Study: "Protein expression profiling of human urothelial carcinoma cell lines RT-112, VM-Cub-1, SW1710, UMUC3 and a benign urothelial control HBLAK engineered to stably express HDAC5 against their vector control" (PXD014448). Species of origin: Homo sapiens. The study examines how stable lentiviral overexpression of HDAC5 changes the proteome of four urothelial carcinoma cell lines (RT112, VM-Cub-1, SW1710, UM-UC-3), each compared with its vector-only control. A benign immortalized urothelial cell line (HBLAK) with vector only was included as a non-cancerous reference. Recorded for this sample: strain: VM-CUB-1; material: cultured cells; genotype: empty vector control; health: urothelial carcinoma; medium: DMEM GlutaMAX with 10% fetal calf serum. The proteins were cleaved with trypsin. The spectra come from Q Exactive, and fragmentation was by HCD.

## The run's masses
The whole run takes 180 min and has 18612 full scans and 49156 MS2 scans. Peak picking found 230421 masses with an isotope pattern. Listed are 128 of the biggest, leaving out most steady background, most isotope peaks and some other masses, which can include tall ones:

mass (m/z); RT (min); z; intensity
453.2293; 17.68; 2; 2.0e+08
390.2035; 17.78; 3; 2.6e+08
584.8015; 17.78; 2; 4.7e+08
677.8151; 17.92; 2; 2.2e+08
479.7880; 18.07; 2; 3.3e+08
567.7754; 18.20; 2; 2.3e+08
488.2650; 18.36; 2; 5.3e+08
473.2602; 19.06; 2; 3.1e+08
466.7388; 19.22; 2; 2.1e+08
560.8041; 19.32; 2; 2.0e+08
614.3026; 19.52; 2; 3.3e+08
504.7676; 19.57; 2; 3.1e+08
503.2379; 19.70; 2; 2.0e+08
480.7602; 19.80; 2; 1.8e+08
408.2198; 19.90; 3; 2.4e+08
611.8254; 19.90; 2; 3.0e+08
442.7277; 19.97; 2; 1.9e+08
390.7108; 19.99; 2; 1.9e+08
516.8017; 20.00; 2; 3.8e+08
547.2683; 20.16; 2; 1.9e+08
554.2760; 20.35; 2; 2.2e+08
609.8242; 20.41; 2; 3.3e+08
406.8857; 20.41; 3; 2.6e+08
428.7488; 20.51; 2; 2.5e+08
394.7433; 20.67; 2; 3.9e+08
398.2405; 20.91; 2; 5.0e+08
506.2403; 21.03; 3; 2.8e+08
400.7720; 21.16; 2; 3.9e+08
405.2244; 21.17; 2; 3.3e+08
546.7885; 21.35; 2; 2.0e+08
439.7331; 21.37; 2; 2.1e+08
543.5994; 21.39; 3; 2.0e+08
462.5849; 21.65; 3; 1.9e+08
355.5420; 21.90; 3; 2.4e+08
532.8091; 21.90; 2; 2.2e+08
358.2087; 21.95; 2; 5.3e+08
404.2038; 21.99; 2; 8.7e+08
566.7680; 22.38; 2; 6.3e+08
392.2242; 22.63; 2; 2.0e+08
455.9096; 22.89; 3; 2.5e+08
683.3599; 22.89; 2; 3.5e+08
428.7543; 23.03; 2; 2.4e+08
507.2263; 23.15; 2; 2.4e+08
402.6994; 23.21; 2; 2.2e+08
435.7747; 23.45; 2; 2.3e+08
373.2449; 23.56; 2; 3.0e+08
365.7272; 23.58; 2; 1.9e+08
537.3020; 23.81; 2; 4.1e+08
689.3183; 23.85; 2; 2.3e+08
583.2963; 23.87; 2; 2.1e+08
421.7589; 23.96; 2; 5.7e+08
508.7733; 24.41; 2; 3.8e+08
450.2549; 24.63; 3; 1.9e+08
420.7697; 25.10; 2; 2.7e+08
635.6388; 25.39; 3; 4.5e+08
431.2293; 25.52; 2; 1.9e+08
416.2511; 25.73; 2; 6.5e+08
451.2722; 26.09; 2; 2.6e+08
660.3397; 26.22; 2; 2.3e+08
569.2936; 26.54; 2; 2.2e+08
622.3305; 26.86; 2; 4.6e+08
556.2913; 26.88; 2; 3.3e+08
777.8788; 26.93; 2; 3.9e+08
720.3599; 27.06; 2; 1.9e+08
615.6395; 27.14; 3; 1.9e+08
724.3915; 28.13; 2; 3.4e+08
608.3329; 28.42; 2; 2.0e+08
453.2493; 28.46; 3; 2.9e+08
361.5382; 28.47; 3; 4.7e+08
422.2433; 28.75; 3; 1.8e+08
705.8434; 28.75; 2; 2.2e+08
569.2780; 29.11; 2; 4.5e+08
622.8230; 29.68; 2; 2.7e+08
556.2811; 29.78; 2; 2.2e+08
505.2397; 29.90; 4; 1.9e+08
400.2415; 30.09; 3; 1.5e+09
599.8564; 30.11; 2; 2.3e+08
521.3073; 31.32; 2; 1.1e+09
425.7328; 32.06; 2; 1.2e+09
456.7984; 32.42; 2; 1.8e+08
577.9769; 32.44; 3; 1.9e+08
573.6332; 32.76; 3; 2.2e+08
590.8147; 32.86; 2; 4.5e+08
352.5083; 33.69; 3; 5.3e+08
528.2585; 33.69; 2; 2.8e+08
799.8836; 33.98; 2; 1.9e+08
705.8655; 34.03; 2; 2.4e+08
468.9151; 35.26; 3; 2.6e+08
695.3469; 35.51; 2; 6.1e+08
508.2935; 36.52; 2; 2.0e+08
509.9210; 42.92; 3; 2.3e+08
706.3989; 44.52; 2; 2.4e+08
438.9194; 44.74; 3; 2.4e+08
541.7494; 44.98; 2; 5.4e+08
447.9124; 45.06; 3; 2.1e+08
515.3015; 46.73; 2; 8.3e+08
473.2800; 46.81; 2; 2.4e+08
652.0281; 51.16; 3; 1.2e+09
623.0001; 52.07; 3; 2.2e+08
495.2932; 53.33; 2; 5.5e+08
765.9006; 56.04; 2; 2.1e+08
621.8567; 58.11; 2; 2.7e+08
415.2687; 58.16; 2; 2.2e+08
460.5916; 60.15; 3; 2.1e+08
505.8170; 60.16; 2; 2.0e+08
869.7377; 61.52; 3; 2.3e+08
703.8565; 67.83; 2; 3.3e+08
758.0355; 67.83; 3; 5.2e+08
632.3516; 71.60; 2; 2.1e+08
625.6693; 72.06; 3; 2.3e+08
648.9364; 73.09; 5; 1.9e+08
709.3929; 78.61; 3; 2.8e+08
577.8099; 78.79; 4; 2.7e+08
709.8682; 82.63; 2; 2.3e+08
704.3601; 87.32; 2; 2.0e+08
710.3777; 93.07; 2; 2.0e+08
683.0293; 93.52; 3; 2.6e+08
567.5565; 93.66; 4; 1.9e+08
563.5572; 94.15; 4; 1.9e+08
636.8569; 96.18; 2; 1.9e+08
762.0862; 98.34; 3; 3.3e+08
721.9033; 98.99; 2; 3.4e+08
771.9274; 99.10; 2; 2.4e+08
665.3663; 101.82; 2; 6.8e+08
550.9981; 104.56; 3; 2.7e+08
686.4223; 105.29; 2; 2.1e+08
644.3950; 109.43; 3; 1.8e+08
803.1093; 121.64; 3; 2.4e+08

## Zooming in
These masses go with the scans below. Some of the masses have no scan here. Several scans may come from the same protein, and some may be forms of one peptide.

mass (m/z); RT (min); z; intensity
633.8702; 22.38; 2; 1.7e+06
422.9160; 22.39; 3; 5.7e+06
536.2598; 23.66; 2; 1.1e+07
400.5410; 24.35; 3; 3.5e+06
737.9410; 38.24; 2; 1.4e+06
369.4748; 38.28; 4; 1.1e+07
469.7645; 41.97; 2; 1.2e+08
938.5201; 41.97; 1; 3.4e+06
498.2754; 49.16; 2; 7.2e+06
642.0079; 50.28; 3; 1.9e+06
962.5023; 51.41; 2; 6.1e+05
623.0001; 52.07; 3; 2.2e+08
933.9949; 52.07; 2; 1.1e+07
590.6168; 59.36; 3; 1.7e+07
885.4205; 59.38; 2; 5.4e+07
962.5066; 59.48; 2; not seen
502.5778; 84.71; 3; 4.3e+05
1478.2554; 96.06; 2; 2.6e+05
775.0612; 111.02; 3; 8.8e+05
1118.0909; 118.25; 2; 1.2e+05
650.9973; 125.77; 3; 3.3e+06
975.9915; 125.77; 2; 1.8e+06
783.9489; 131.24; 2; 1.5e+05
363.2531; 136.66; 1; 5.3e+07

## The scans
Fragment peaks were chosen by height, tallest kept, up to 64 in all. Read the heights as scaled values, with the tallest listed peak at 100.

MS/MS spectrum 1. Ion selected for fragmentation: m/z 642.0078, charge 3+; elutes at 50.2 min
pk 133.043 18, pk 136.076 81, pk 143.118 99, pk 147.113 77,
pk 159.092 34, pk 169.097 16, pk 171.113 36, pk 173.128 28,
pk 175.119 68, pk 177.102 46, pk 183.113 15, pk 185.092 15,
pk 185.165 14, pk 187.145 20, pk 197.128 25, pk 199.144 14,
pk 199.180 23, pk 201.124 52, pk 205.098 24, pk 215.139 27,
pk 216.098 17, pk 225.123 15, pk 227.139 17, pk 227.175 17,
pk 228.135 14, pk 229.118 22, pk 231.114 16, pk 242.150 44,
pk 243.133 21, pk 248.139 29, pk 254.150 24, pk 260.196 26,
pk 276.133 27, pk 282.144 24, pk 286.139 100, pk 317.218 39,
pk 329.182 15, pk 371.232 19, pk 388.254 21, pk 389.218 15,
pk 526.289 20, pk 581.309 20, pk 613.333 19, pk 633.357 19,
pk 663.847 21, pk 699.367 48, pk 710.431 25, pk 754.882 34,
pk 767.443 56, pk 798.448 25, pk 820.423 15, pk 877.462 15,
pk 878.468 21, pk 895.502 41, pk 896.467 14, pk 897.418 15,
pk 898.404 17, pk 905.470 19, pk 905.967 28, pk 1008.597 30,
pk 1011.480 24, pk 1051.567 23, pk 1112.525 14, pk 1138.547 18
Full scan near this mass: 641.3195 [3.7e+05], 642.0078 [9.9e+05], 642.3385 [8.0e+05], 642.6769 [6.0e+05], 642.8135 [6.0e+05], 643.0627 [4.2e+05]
Potential peptides:
1. IGDLQAFQGH(+57.02)GAGNLAGLK, moderate, 65%
From: Amino acid transporter heavy chain SLC3A2 (SLC3A2, P08195), if the peptide is right
Fragment ions: 143.118 is a2 | 147.113 is y1 | 171.113 is b2 | 242.150 is internal LAG | 260.196 is y2 | 286.139 is b3 | 317.218 is y3 | 371.232 is y4-NH3 | 388.254 is y4 | 526.289 is y11^2 | 663.847 is y13^2 | 699.367 is y14^2 | 754.882 is y15-NH3^2 | 877.462 is y17^2 | 905.967 is y18^2 | 1051.567 is y11

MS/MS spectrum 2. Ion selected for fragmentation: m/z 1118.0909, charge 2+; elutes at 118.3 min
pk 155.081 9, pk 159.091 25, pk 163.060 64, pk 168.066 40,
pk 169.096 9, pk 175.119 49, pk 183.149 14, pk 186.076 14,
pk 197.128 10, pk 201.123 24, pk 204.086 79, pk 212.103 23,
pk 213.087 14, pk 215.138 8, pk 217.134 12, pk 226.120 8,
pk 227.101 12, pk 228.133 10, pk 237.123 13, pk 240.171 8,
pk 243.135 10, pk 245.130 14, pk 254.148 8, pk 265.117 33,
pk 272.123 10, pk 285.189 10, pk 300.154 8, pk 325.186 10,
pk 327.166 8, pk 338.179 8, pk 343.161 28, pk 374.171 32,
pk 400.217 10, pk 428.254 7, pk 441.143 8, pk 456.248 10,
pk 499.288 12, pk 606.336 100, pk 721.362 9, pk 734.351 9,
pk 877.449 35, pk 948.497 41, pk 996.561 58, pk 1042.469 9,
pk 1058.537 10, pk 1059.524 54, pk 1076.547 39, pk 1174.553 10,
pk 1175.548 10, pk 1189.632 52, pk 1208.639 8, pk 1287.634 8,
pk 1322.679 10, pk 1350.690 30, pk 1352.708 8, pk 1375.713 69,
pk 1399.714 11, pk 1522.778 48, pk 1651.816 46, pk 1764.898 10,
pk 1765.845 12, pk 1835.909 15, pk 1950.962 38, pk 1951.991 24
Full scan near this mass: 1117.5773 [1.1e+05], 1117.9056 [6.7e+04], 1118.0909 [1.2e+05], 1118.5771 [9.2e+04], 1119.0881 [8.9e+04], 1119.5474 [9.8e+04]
Potential peptides:
1. (+57.02)-VKDALEFWLQAGVDGFQVR, weak, 55%
2. VK(+57.02)DALEFWLQAGVDGFQVR, very weak, 15%
The site of the modification is ambiguous.
From: Amino acid transporter heavy chain SLC3A2 (SLC3A2, P08195), if the peptide is right
Fragment ions, taking the likeliest candidate: 159.091 is immonium W | 175.119 is y1 | 215.138 is internal LE-CO | 228.133 is internal QV | 243.135 is internal LE | 272.123 is internal GVD | 285.189 is b2 | 300.154 is internal DAL | 343.161 is internal AGVD | 400.217 is b3 | 606.336 is y5 | 721.362 is y6 | 877.449 is y8 | 948.497 is y9 | 1058.537 is y10-H2O | 1059.524 is y10-NH3 | 1076.547 is y10 | 1189.632 is y11 | 1375.713 is y12 | 1522.778 is y13 | 1651.816 is y14 | 1764.898 is y15 | 1950.962 is y17

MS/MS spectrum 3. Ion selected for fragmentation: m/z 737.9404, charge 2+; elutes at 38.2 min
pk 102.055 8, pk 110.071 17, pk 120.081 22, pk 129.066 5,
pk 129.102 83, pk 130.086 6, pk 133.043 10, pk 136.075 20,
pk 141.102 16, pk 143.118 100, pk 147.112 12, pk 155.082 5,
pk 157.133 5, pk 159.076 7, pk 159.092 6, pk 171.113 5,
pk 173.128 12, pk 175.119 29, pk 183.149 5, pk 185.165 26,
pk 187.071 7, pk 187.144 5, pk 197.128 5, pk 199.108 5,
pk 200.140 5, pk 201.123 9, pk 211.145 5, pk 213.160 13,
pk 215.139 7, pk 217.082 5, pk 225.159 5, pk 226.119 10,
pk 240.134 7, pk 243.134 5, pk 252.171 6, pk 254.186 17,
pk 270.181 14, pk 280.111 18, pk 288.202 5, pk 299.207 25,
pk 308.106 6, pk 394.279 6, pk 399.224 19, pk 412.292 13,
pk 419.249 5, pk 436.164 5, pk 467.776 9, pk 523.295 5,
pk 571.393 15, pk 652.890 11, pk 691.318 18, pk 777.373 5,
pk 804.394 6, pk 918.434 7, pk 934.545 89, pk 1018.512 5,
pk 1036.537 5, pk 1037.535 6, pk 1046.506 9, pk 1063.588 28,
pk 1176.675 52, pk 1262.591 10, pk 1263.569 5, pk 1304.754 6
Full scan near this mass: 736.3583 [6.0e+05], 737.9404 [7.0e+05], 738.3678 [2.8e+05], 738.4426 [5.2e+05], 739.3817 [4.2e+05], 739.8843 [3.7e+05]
Potential peptides:
1. (+57.02)-LKLEPHEGLLLR, strong, 85%
From: Amino acid transporter heavy chain SLC3A2 (SLC3A2, P08195)
Fragment ions: 102.055 is immonium E | 110.071 is immonium H | 143.118 is a1 | 159.076 is internal EG-CO | 171.113 is b1 | 175.119 is y1 | 187.071 is internal EG | 215.139 is internal LE-CO | 243.134 is internal LE | 288.202 is y2 | 299.207 is b2 | 394.279 is b3-H2O | 412.292 is b3 | 419.249 is y7^2 | 467.776 is y8^2 | 523.295 is y9-H2O^2 | 571.393 is y5 | 652.890 is y11^2 | 934.545 is y8 | 1063.588 is y9 | 1176.675 is y10 | 1304.754 is y11

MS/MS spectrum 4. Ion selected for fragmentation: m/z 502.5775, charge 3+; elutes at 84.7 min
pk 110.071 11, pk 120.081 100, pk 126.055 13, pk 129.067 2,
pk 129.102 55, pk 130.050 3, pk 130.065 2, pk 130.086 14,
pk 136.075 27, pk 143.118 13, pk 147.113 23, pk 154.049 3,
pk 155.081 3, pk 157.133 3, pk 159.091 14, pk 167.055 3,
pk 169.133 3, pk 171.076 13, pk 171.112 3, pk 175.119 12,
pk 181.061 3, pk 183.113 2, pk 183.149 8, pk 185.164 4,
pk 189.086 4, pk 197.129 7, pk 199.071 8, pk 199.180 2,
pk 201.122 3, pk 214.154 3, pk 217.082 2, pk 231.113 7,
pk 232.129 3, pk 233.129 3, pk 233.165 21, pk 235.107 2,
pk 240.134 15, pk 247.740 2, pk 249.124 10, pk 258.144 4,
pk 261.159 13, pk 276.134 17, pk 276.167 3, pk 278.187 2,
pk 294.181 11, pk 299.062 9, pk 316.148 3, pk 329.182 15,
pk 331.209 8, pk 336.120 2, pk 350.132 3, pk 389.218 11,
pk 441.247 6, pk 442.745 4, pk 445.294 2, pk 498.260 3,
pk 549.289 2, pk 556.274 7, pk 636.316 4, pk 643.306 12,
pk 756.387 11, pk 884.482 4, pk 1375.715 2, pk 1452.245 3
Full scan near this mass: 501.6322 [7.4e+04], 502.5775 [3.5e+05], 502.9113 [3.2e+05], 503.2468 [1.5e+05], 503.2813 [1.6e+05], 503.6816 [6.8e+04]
Potential peptides:
1. ESEFEKLSDFFK, very strong, 99%
From: FACT complex subunit SSRP1 (SSRP1, Q08945)
Fragment ions: 120.081 is immonium F | 129.102 is y1-H2O | 130.086 is y1-NH3 | 147.113 is y1 | 189.086 is a2 | 199.071 is b2-H2O | 217.082 is b2 | 276.167 is y2-H2O | 294.181 is y2 | 316.148 is internal LSD | 350.132 is internal SDF | 441.247 is y3 | 442.745 is y7^2 | 498.260 is y8-H2O^2 | 556.274 is y4 | 636.316 is y10-H2O^2 | 643.306 is y5 | 756.387 is y6 | 884.482 is y7

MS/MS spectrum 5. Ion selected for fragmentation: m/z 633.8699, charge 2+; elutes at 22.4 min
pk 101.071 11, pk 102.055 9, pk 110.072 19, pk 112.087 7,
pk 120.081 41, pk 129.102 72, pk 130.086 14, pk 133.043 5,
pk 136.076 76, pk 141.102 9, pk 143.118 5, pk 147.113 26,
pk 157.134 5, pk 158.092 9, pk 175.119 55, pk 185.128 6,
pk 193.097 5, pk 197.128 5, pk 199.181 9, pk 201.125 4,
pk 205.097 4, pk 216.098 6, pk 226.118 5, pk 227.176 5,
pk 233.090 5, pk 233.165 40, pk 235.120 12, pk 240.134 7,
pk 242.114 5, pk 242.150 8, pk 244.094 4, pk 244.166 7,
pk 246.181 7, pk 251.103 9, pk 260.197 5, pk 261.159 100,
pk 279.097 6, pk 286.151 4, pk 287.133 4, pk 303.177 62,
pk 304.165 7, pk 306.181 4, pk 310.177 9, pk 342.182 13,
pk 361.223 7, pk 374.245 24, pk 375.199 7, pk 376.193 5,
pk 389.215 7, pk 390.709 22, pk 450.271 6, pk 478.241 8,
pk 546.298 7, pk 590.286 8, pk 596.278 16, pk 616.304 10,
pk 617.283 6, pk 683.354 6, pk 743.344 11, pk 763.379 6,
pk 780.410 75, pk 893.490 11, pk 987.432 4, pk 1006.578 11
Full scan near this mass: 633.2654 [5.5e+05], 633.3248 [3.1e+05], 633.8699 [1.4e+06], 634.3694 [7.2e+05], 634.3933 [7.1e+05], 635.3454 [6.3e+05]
Potential peptides:
1. LFLLPHKDQR, very strong, 99%
From: FACT complex subunit SSRP1 (SSRP1, Q08945)
Fragment ions: 101.071 is immonium Q | 110.072 is immonium H | 112.087 is immonium R-NH3 | 120.081 is immonium F | 158.092 is y1-NH3 | 175.119 is y1 | 199.181 is internal LL-CO | 216.098 is internal DQ-CO | 227.176 is internal LL | 233.165 is a2 | 235.120 is internal PH | 244.094 is internal DQ | 261.159 is b2 | 286.151 is y2-NH3 | 303.177 is y2 | 342.182 is y5^2 | 361.223 is b6^2 | 374.245 is b3 | 390.709 is y6^2 | 478.241 is internal PHKD | 546.298 is y4 | 683.354 is y5 | 763.379 is y6-NH3 | 780.410 is y6 | 893.490 is y7 | 1006.578 is y8

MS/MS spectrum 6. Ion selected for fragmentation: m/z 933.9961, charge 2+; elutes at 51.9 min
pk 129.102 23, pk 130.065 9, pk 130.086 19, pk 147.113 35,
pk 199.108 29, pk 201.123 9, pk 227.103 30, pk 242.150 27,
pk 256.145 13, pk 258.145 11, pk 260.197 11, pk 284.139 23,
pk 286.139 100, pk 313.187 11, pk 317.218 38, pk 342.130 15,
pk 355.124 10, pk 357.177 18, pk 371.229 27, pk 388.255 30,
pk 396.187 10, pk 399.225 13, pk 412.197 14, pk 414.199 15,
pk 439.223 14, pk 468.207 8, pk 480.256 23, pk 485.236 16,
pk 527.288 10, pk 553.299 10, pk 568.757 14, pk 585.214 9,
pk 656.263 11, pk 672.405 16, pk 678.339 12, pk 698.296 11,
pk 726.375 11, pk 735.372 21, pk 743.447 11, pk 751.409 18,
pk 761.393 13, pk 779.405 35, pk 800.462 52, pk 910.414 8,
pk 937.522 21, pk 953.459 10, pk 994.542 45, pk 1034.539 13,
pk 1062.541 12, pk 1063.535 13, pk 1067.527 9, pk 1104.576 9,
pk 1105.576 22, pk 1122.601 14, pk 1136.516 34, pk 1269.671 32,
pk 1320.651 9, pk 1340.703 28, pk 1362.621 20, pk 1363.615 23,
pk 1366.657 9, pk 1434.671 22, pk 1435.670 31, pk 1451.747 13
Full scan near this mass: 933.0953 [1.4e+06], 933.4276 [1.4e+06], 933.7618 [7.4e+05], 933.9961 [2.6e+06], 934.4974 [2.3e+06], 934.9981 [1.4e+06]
Potential peptides:
1. IGDLQAFQGHGAGNLAGLK, very strong, 99%
From: Amino acid transporter heavy chain SLC3A2 (SLC3A2, P08195)
Fragment ions: 129.102 is y1-H2O | 130.086 is y1-NH3 | 147.113 is y1 | 242.150 is internal LQ | 258.145 is a3 | 260.197 is y2 | 286.139 is b3 | 313.187 is internal LQA | 317.218 is y3 | 357.177 is internal DLQ | 371.229 is y4-NH3 | 388.255 is y4 | 399.225 is b4 | 414.199 is internal GDLQ | 672.405 is y7 | 726.375 is y15-NH3^2 | 743.447 is y8 | 800.462 is y9 | 937.522 is y10 | 994.542 is y11 | 1067.527 is b10 | 1105.576 is y12-NH3 | 1122.601 is y12 | 1269.671 is y13 | 1340.703 is y14 | 1366.657 is b14 | 1451.747 is y15-NH3
Likely co-fragmented peptide: RPPEPTTPWQEDPEPEDENLYEK, 3+, precursor 932.76. Ions: 480.256 is b4 | 779.405 is b7 | 910.414 is y7 | 1062.541 is b9 | 1136.516 is y9 | 1434.671 is b12

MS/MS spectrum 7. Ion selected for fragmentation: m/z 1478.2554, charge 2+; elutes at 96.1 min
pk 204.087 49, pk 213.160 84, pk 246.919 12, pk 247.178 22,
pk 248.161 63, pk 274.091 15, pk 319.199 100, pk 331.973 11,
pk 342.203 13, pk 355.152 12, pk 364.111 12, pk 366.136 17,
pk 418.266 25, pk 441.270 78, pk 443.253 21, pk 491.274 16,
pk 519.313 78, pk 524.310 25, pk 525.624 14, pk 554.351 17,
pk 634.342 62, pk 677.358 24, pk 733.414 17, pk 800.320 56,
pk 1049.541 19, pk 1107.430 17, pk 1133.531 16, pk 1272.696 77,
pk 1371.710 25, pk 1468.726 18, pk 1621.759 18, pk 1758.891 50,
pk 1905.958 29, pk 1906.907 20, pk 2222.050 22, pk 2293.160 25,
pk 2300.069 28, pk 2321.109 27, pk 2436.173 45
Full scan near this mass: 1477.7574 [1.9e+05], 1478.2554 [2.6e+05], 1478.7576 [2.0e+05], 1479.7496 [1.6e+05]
Potential peptides:
1. VILDLTPNYRGENSWFSTQVDTVATK as its M+1 isotope, very strong, 99%
From: Amino acid transporter heavy chain SLC3A2 (SLC3A2, P08195)
Fragment ions: 213.160 is b2 | 248.161 is y2 | 319.199 is y3 | 342.203 is internal ILD | 418.266 is y4 | 441.270 is b4 | 519.313 is y5 | 554.351 is b5 | 634.342 is y6 | 733.414 is y7 | 1049.541 is y10 | 1371.710 is b12 | 1468.726 is prec-H2O^2 | 1758.891 is b15 | 1905.958 is b16 | 2222.050 is b19 | 2300.069 is y20 | 2436.173 is b21

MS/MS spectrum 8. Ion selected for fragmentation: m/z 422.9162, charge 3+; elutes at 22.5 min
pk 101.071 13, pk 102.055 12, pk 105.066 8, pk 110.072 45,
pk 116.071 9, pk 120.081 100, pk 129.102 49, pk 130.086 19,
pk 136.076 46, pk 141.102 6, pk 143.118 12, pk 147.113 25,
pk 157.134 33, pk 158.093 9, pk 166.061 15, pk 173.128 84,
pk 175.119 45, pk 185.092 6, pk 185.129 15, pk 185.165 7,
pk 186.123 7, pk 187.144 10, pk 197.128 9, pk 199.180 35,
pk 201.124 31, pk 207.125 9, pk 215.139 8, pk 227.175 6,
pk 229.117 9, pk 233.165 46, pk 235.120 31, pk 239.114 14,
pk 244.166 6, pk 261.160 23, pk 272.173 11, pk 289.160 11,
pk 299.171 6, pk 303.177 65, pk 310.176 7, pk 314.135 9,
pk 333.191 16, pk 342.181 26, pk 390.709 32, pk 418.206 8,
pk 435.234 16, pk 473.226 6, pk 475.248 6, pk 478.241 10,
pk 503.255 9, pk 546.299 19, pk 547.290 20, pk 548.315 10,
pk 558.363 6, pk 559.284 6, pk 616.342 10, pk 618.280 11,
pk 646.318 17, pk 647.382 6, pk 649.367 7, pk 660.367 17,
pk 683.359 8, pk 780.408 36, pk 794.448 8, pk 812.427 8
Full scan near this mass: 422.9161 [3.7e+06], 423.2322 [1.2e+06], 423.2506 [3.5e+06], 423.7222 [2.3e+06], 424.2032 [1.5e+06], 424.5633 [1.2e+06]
The same neutral mass as scan 5, in a different charge state and at about the same time. Shared peaks include scan 5's b2, y1, y2, y4, y5, y5^2, y6 and y6^2.
Potential peptides:
1. LFLLPHKDQR, very strong, 99%
From: FACT complex subunit SSRP1 (SSRP1, Q08945)
Fragment ions: 101.071 is immonium Q | 110.072 is immonium H | 120.081 is immonium F | 158.093 is y1-NH3 | 175.119 is y1 | 233.165 is a2 | 261.160 is b2 | 303.177 is y2 | 342.181 is y5^2 | 390.709 is y6^2 | 418.206 is y3 | 478.241 is internal PHKD | 546.299 is y4 | 683.359 is y5 | 780.408 is y6

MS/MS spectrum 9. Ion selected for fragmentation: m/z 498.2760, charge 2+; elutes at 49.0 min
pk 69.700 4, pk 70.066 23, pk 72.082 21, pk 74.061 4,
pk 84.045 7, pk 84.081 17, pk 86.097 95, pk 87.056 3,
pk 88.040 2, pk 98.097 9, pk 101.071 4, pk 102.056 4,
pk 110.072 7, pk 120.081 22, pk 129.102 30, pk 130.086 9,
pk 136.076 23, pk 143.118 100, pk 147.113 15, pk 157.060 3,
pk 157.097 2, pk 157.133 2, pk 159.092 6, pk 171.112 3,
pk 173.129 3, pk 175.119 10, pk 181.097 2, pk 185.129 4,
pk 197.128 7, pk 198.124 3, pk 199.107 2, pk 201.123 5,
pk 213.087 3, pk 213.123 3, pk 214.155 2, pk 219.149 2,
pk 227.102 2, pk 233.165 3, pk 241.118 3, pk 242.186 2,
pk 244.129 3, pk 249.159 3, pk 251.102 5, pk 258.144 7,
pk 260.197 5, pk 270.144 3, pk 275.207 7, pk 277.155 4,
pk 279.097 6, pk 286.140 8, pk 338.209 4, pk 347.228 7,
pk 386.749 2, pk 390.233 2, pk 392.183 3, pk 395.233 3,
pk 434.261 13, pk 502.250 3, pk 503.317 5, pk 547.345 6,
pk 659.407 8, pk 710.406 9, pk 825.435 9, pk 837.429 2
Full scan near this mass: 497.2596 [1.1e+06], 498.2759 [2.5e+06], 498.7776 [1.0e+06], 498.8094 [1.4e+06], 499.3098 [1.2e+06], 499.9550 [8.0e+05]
Potential peptides:
1. (+57.02)-LDYLSSLK, strong, 90%
From: Amino acid transporter heavy chain SLC3A2 (SLC3A2, P08195)
Fragment ions: 84.081 is immonium K-NH3 | 86.097 is immonium L/I | 88.040 is immonium D | 129.102 is y1-H2O | 130.086 is y1-NH3 | 136.076 is immonium Y | 143.118 is a1 | 147.113 is y1 | 171.112 is b1 | 173.129 is internal LS-CO | 201.123 is internal LS | 242.186 is y2-H2O | 249.159 is internal YL-CO | 251.102 is internal DY-CO | 258.144 is a2 | 260.197 is y2 | 277.155 is internal YL | 279.097 is internal DY | 286.140 is b2 | 347.228 is y3 | 392.183 is internal DYL | 434.261 is y4 | 547.345 is y5 | 710.406 is y6 | 825.435 is y7

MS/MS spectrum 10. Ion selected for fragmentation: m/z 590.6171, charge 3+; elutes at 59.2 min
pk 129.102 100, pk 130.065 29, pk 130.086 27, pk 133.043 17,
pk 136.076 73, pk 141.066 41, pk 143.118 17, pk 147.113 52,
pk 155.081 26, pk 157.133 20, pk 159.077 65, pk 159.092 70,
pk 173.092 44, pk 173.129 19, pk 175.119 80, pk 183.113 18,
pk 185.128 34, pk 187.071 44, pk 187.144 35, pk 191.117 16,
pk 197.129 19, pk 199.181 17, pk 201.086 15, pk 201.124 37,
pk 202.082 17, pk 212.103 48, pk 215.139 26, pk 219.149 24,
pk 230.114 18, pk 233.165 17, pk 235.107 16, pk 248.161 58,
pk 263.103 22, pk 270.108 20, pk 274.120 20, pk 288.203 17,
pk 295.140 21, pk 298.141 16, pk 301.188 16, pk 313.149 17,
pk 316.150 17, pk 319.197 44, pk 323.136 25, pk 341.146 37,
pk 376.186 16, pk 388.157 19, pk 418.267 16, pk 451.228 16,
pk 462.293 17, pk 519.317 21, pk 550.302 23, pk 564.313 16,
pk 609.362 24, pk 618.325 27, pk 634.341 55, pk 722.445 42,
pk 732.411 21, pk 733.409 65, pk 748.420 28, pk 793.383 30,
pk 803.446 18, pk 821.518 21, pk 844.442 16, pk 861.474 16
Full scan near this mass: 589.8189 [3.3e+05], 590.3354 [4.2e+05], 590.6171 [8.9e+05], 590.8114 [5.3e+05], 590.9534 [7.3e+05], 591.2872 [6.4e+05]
Potential peptides:
1. GENSWFSTQVDTVATK, very strong, 99%
From: Amino acid transporter heavy chain SLC3A2 (SLC3A2, P08195)
Fragment ions: 129.102 is y1-H2O | 130.086 is y1-NH3 | 147.113 is y1 | 159.077 is a2 | 159.092 is immonium W | 187.071 is b2 | 201.124 is y4-NH3^2 | 248.161 is y2 | 298.141 is internal VDT-H2O | 301.188 is y3-H2O | 316.150 is internal VDT | 319.197 is y3 | 418.267 is y4 | 519.317 is y5 | 634.341 is y6 | 733.409 is y7 | 844.442 is y8-NH3 | 861.474 is y8

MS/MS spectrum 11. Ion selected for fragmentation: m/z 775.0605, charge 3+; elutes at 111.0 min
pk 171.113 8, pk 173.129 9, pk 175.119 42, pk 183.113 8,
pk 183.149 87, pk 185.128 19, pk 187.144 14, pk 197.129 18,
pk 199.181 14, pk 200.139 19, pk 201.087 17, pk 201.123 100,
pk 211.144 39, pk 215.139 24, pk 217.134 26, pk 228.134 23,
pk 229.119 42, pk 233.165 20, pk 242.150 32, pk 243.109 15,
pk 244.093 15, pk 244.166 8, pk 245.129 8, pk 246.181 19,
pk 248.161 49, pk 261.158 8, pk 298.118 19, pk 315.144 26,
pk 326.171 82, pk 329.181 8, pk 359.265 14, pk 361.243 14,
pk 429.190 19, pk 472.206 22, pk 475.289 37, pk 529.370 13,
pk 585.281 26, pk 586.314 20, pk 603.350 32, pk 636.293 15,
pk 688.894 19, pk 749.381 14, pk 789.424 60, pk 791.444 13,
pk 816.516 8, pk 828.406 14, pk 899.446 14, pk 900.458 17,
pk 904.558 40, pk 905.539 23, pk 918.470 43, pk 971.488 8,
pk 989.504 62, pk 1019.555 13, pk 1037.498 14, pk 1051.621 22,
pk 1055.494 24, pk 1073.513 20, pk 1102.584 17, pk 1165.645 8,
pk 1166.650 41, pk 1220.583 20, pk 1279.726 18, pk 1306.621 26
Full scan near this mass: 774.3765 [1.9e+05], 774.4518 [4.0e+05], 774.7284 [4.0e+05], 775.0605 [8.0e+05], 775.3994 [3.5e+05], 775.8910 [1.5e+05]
Potential peptides:
1. DIENLKDASSFLAEWQNITK as its M+1 isotope, very strong, 99%
From: Amino acid transporter heavy chain SLC3A2 (SLC3A2, P08195)
Fragment ions: 185.128 is internal LA | 187.144 is internal IT-CO | 197.129 is internal IT-H2O | 200.139 is internal NL-CO | 201.087 is internal AE | 201.123 is a2 | 215.139 is internal IT | 228.134 is internal NL | 229.119 is b2 | 233.165 is internal FL-CO | 243.109 is internal QN | 244.093 is internal EN | 248.161 is y2 | 261.158 is internal FL | 315.144 is internal WQ | 329.181 is internal NIT | 361.243 is y3 | 429.190 is internal WQN | 472.206 is b4 | 475.289 is y4 | 585.281 is b5 | 586.314 is y5-NH3 | 603.350 is y5 | 789.424 is y6 | 828.406 is b7 | 899.446 is b8 | 900.458 is y7-H2O | 918.470 is y7 | 971.488 is y8-H2O | 989.504 is y8 | 1055.494 is b10-H2O | 1073.513 is b10 | 1102.584 is y9 | 1220.583 is b11

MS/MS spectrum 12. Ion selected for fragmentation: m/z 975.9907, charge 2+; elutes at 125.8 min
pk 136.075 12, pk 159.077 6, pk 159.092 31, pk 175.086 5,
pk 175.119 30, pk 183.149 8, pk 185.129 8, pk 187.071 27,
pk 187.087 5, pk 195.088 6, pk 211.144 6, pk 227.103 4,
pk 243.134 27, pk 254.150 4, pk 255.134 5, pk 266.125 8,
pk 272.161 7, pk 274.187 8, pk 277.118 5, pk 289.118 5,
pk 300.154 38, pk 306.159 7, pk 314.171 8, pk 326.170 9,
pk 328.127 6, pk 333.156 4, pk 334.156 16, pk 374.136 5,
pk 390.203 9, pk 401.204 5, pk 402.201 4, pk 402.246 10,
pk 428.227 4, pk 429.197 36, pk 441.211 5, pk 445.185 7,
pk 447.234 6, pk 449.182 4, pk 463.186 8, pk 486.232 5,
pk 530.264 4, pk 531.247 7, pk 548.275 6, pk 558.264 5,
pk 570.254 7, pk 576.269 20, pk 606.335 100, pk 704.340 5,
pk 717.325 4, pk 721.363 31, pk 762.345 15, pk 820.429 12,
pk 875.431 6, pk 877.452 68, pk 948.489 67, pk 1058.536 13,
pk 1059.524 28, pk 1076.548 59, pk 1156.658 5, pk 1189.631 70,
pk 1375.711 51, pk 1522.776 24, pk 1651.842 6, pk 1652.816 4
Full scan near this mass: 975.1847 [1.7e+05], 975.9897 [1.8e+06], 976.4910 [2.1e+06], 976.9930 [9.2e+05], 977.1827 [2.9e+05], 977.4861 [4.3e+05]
Potential peptides:
1. DALEFWLQAGVDGFQVR, very strong, 99%
From: Amino acid transporter heavy chain SLC3A2 (SLC3A2, P08195)
Fragment ions: 159.077 is a2 | 159.092 is immonium W | 175.119 is y1 | 185.129 is internal AL | 187.071 is b2 | 243.134 is internal LE | 272.161 is a3 | 274.187 is y2 | 277.118 is internal EF | 300.154 is b3 | 306.159 is internal FW-CO | 314.171 is internal ALE | 333.156 is internal GFQ | 334.156 is internal FW | 390.203 is internal LEF | 401.204 is a4 | 402.246 is y3 | 428.227 is internal WLQ | 429.197 is b4 | 530.264 is y10-NH3^2 | 548.275 is a5 | 576.269 is b5 | 606.335 is y5 | 704.340 is y6-NH3 | 721.363 is y6 | 762.345 is b6 | 820.429 is y7 | 875.431 is b7 | 877.452 is y8 | 948.489 is y9 | 1058.536 is y10-H2O | 1059.524 is y10-NH3 | 1076.548 is y10 | 1189.631 is y11 | 1375.711 is y12 | 1522.776 is y13

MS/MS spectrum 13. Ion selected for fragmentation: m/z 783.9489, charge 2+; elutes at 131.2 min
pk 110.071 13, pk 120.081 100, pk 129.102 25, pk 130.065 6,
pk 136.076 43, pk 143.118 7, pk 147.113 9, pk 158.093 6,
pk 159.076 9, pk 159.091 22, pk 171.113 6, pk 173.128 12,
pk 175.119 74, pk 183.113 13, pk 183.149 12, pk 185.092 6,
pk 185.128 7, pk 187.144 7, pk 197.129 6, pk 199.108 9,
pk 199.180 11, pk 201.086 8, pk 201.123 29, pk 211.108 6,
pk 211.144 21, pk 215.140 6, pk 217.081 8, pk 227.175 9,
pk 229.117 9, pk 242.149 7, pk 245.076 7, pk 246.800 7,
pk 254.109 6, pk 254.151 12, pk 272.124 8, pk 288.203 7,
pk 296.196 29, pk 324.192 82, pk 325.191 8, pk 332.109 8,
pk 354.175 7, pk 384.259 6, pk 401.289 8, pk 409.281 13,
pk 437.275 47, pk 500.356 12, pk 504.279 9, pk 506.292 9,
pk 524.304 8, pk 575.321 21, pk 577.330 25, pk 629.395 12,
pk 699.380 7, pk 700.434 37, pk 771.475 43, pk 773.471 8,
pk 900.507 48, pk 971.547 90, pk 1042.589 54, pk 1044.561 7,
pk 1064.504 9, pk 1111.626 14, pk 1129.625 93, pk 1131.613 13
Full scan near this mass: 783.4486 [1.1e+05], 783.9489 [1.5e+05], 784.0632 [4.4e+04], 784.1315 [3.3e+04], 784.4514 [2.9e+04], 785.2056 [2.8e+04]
Potential peptides: unidentified

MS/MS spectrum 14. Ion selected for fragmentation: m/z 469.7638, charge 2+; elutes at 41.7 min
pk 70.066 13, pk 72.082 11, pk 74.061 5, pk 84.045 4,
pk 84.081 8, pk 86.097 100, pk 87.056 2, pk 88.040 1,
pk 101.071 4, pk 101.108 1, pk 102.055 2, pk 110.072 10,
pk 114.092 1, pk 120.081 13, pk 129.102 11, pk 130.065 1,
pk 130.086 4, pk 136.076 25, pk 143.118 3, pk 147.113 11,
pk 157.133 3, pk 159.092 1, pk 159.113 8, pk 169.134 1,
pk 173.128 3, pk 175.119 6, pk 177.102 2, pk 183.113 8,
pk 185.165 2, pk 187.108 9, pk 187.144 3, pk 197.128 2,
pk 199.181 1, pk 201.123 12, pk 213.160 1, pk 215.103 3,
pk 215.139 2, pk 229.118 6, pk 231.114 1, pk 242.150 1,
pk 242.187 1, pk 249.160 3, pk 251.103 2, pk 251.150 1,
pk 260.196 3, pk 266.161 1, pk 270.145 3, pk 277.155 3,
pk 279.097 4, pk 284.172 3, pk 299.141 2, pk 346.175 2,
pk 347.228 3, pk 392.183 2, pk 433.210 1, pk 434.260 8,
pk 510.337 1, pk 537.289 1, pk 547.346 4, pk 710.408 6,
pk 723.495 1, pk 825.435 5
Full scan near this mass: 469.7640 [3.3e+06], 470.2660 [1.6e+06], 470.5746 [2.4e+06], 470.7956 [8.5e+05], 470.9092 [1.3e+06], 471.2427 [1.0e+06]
Relative to scan 9, the neutral mass is about 57.02 Da lighter. The peaks in common include scan 9's y1, y2, y3, y4, y5, y6 and y7. Moved by the same mass: that scan's b2 to 229.118.
Potential peptides:
1. LDYLSSLK, very strong, 99%
From: Amino acid transporter heavy chain SLC3A2 (SLC3A2, P08195)
Fragment ions: 84.081 is immonium K-NH3 | 86.097 is immonium L/I | 88.040 is immonium D | 101.108 is immonium K | 129.102 is y1-H2O | 130.086 is y1-NH3 | 136.076 is immonium Y | 147.113 is y1 | 201.123 is a2 | 229.118 is b2 | 242.187 is y2-H2O | 249.160 is internal YL-CO | 251.103 is internal DY-CO | 260.196 is y2 | 277.155 is internal YL | 279.097 is internal DY | 347.228 is y3 | 392.183 is b3 | 434.260 is y4 | 547.346 is y5 | 710.408 is y6 | 825.435 is y7

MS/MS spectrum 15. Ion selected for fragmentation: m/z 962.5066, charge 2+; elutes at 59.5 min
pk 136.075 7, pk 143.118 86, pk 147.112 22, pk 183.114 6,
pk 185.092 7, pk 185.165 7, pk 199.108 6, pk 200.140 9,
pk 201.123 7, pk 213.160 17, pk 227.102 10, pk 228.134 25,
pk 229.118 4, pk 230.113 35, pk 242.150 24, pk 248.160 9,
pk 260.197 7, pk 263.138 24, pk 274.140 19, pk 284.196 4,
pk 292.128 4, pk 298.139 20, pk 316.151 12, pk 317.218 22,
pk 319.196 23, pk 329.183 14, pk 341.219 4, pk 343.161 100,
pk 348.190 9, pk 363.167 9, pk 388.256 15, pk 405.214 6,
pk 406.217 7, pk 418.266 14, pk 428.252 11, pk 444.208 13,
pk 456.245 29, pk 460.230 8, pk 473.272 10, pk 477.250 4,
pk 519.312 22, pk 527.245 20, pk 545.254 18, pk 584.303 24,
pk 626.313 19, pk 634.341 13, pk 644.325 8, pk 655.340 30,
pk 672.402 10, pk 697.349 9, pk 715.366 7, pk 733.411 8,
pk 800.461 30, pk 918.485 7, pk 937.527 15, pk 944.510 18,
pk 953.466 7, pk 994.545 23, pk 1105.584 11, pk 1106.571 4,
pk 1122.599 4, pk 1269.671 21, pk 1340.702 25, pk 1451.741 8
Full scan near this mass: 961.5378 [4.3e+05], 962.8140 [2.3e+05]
Compared with scan 6, the neutral mass is about 57.02 Da heavier. Recurring here: scan 6's y4, y7, y9, y10, y11, y12, y13 and y14. Moved by the same mass: scan 6's b3 to 343.161, b4 to 456.245.
Potential peptides:
1. (+57.02)-IGDLQAFQGHGAGNLAGLK, moderate, 75%
From: Amino acid transporter heavy chain SLC3A2 (SLC3A2, P08195), if the peptide is right
Fragment ions: 143.118 is a1 | 147.112 is y1 | 200.140 is a2 | 201.123 is internal DL-CO | 228.134 is b2 | 229.118 is internal DL | 242.150 is internal LQ | 260.197 is y2 | 317.218 is y3 | 343.161 is b3 | 388.256 is y4 | 428.252 is a4 | 456.245 is b4 | 584.303 is b5 | 655.340 is b6 | 672.402 is y7 | 800.461 is y9 | 937.527 is y10 | 994.545 is y11 | 1105.584 is y12-NH3 | 1122.599 is y12 | 1269.671 is y13 | 1340.702 is y14 | 1451.741 is y15-NH3

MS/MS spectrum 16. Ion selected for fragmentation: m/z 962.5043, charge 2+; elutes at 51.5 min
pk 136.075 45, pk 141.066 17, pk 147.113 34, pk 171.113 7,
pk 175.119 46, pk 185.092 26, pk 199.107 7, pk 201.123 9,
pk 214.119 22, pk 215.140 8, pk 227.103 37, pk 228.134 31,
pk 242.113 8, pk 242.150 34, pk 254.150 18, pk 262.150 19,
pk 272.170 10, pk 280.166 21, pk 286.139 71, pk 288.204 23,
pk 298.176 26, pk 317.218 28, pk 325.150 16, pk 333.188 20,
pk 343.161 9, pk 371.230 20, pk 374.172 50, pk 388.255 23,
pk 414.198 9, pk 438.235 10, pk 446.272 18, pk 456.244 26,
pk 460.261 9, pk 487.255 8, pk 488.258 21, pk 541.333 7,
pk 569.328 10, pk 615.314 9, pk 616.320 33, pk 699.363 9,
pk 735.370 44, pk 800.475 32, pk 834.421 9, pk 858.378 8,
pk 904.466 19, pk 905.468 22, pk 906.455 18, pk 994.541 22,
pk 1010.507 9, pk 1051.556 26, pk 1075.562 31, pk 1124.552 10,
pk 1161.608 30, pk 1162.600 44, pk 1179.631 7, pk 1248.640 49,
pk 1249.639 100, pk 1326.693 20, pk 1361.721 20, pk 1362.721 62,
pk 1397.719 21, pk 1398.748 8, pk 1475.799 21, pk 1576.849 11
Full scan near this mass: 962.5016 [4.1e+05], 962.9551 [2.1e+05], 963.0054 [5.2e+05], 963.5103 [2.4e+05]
Against scan 6, this peptide measures about 57.02 Da heavier. Shared peaks include scan 6's b3, y1, y3 and y4. Moved by the same mass: scan 6's b10 to 1124.552, y10 to 994.541, y11 to 1051.556, y12 to 1179.631, y13 to 1326.693.
Potential peptides:
1. IGDLQAFQGH(+57.02)GAGNLAGLK, moderate, 75%
From: Amino acid transporter heavy chain SLC3A2 (SLC3A2, P08195), if the peptide is right
Fragment ions: 147.113 is y1 | 171.113 is b2 | 242.150 is internal LAG | 286.139 is b3 | 317.218 is y3 | 371.230 is y4-NH3 | 388.255 is y4 | 414.198 is internal GDLQ | 699.363 is y14^2 | 994.541 is y10 | 1051.556 is y11 | 1124.552 is b10 | 1162.600 is y12-NH3 | 1179.631 is y12 | 1326.693 is y13 | 1397.719 is y14

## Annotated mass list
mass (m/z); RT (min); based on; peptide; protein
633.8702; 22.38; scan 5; LFLLPHKDQR; SSRP1
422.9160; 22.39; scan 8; LFLLPHKDQR; SSRP1
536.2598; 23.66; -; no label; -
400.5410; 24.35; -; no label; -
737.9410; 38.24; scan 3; (+57.02)-LKLEPHEGLLLR; SLC3A2
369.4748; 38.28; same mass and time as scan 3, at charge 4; (+57.02)-LKLEPHEGLLLR; SLC3A2
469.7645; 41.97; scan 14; LDYLSSLK; SLC3A2
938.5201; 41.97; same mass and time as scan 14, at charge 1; LDYLSSLK; SLC3A2
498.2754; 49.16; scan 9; (+57.02)-LDYLSSLK; SLC3A2
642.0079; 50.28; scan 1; IGDLQAFQGH(+57.02)GAGNLAGLK (uncertain); SLC3A2, if the peptide is right
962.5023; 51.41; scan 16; IGDLQAFQGH(+57.02)GAGNLAGLK (uncertain); SLC3A2, if the peptide is right
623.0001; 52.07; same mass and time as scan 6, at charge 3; IGDLQAFQGHGAGNLAGLK; SLC3A2
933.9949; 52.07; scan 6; IGDLQAFQGHGAGNLAGLK; SLC3A2
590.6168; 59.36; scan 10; GENSWFSTQVDTVATK; SLC3A2
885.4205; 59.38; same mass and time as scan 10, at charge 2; GENSWFSTQVDTVATK; SLC3A2
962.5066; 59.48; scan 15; (+57.02)-IGDLQAFQGHGAGNLAGLK (uncertain); SLC3A2, if the peptide is right
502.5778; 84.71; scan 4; ESEFEKLSDFFK; SSRP1
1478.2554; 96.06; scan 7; VILDLTPNYRGENSWFSTQVDTVATK as its M+1 isotope; SLC3A2
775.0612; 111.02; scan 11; DIENLKDASSFLAEWQNITK as its M+1 isotope; SLC3A2
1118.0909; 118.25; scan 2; (+57.02)-VKDALEFWLQAGVDGFQVR (uncertain); SLC3A2, if the peptide is right
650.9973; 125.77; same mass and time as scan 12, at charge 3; DALEFWLQAGVDGFQVR; SLC3A2
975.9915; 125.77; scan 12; DALEFWLQAGVDGFQVR; SLC3A2
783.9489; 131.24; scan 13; no label; -
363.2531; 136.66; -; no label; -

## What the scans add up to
- Scans 3, 6, 7, 9, 10, 11, 12 and 14: 7 peptides of Amino acid transporter heavy chain SLC3A2 (SLC3A2, P08195). These scans cover residues 227-245, 248-255, 304-329, 332-368 and 614-625 of its 630 residues. Scans 1, 2, 15 and 16 may belong here too.
- Scans 4, 5 and 8: 2 peptides of FACT complex subunit SSRP1 (SSRP1, Q08945). These scans cover residues 79-90 and 242-251 of its 709 residues.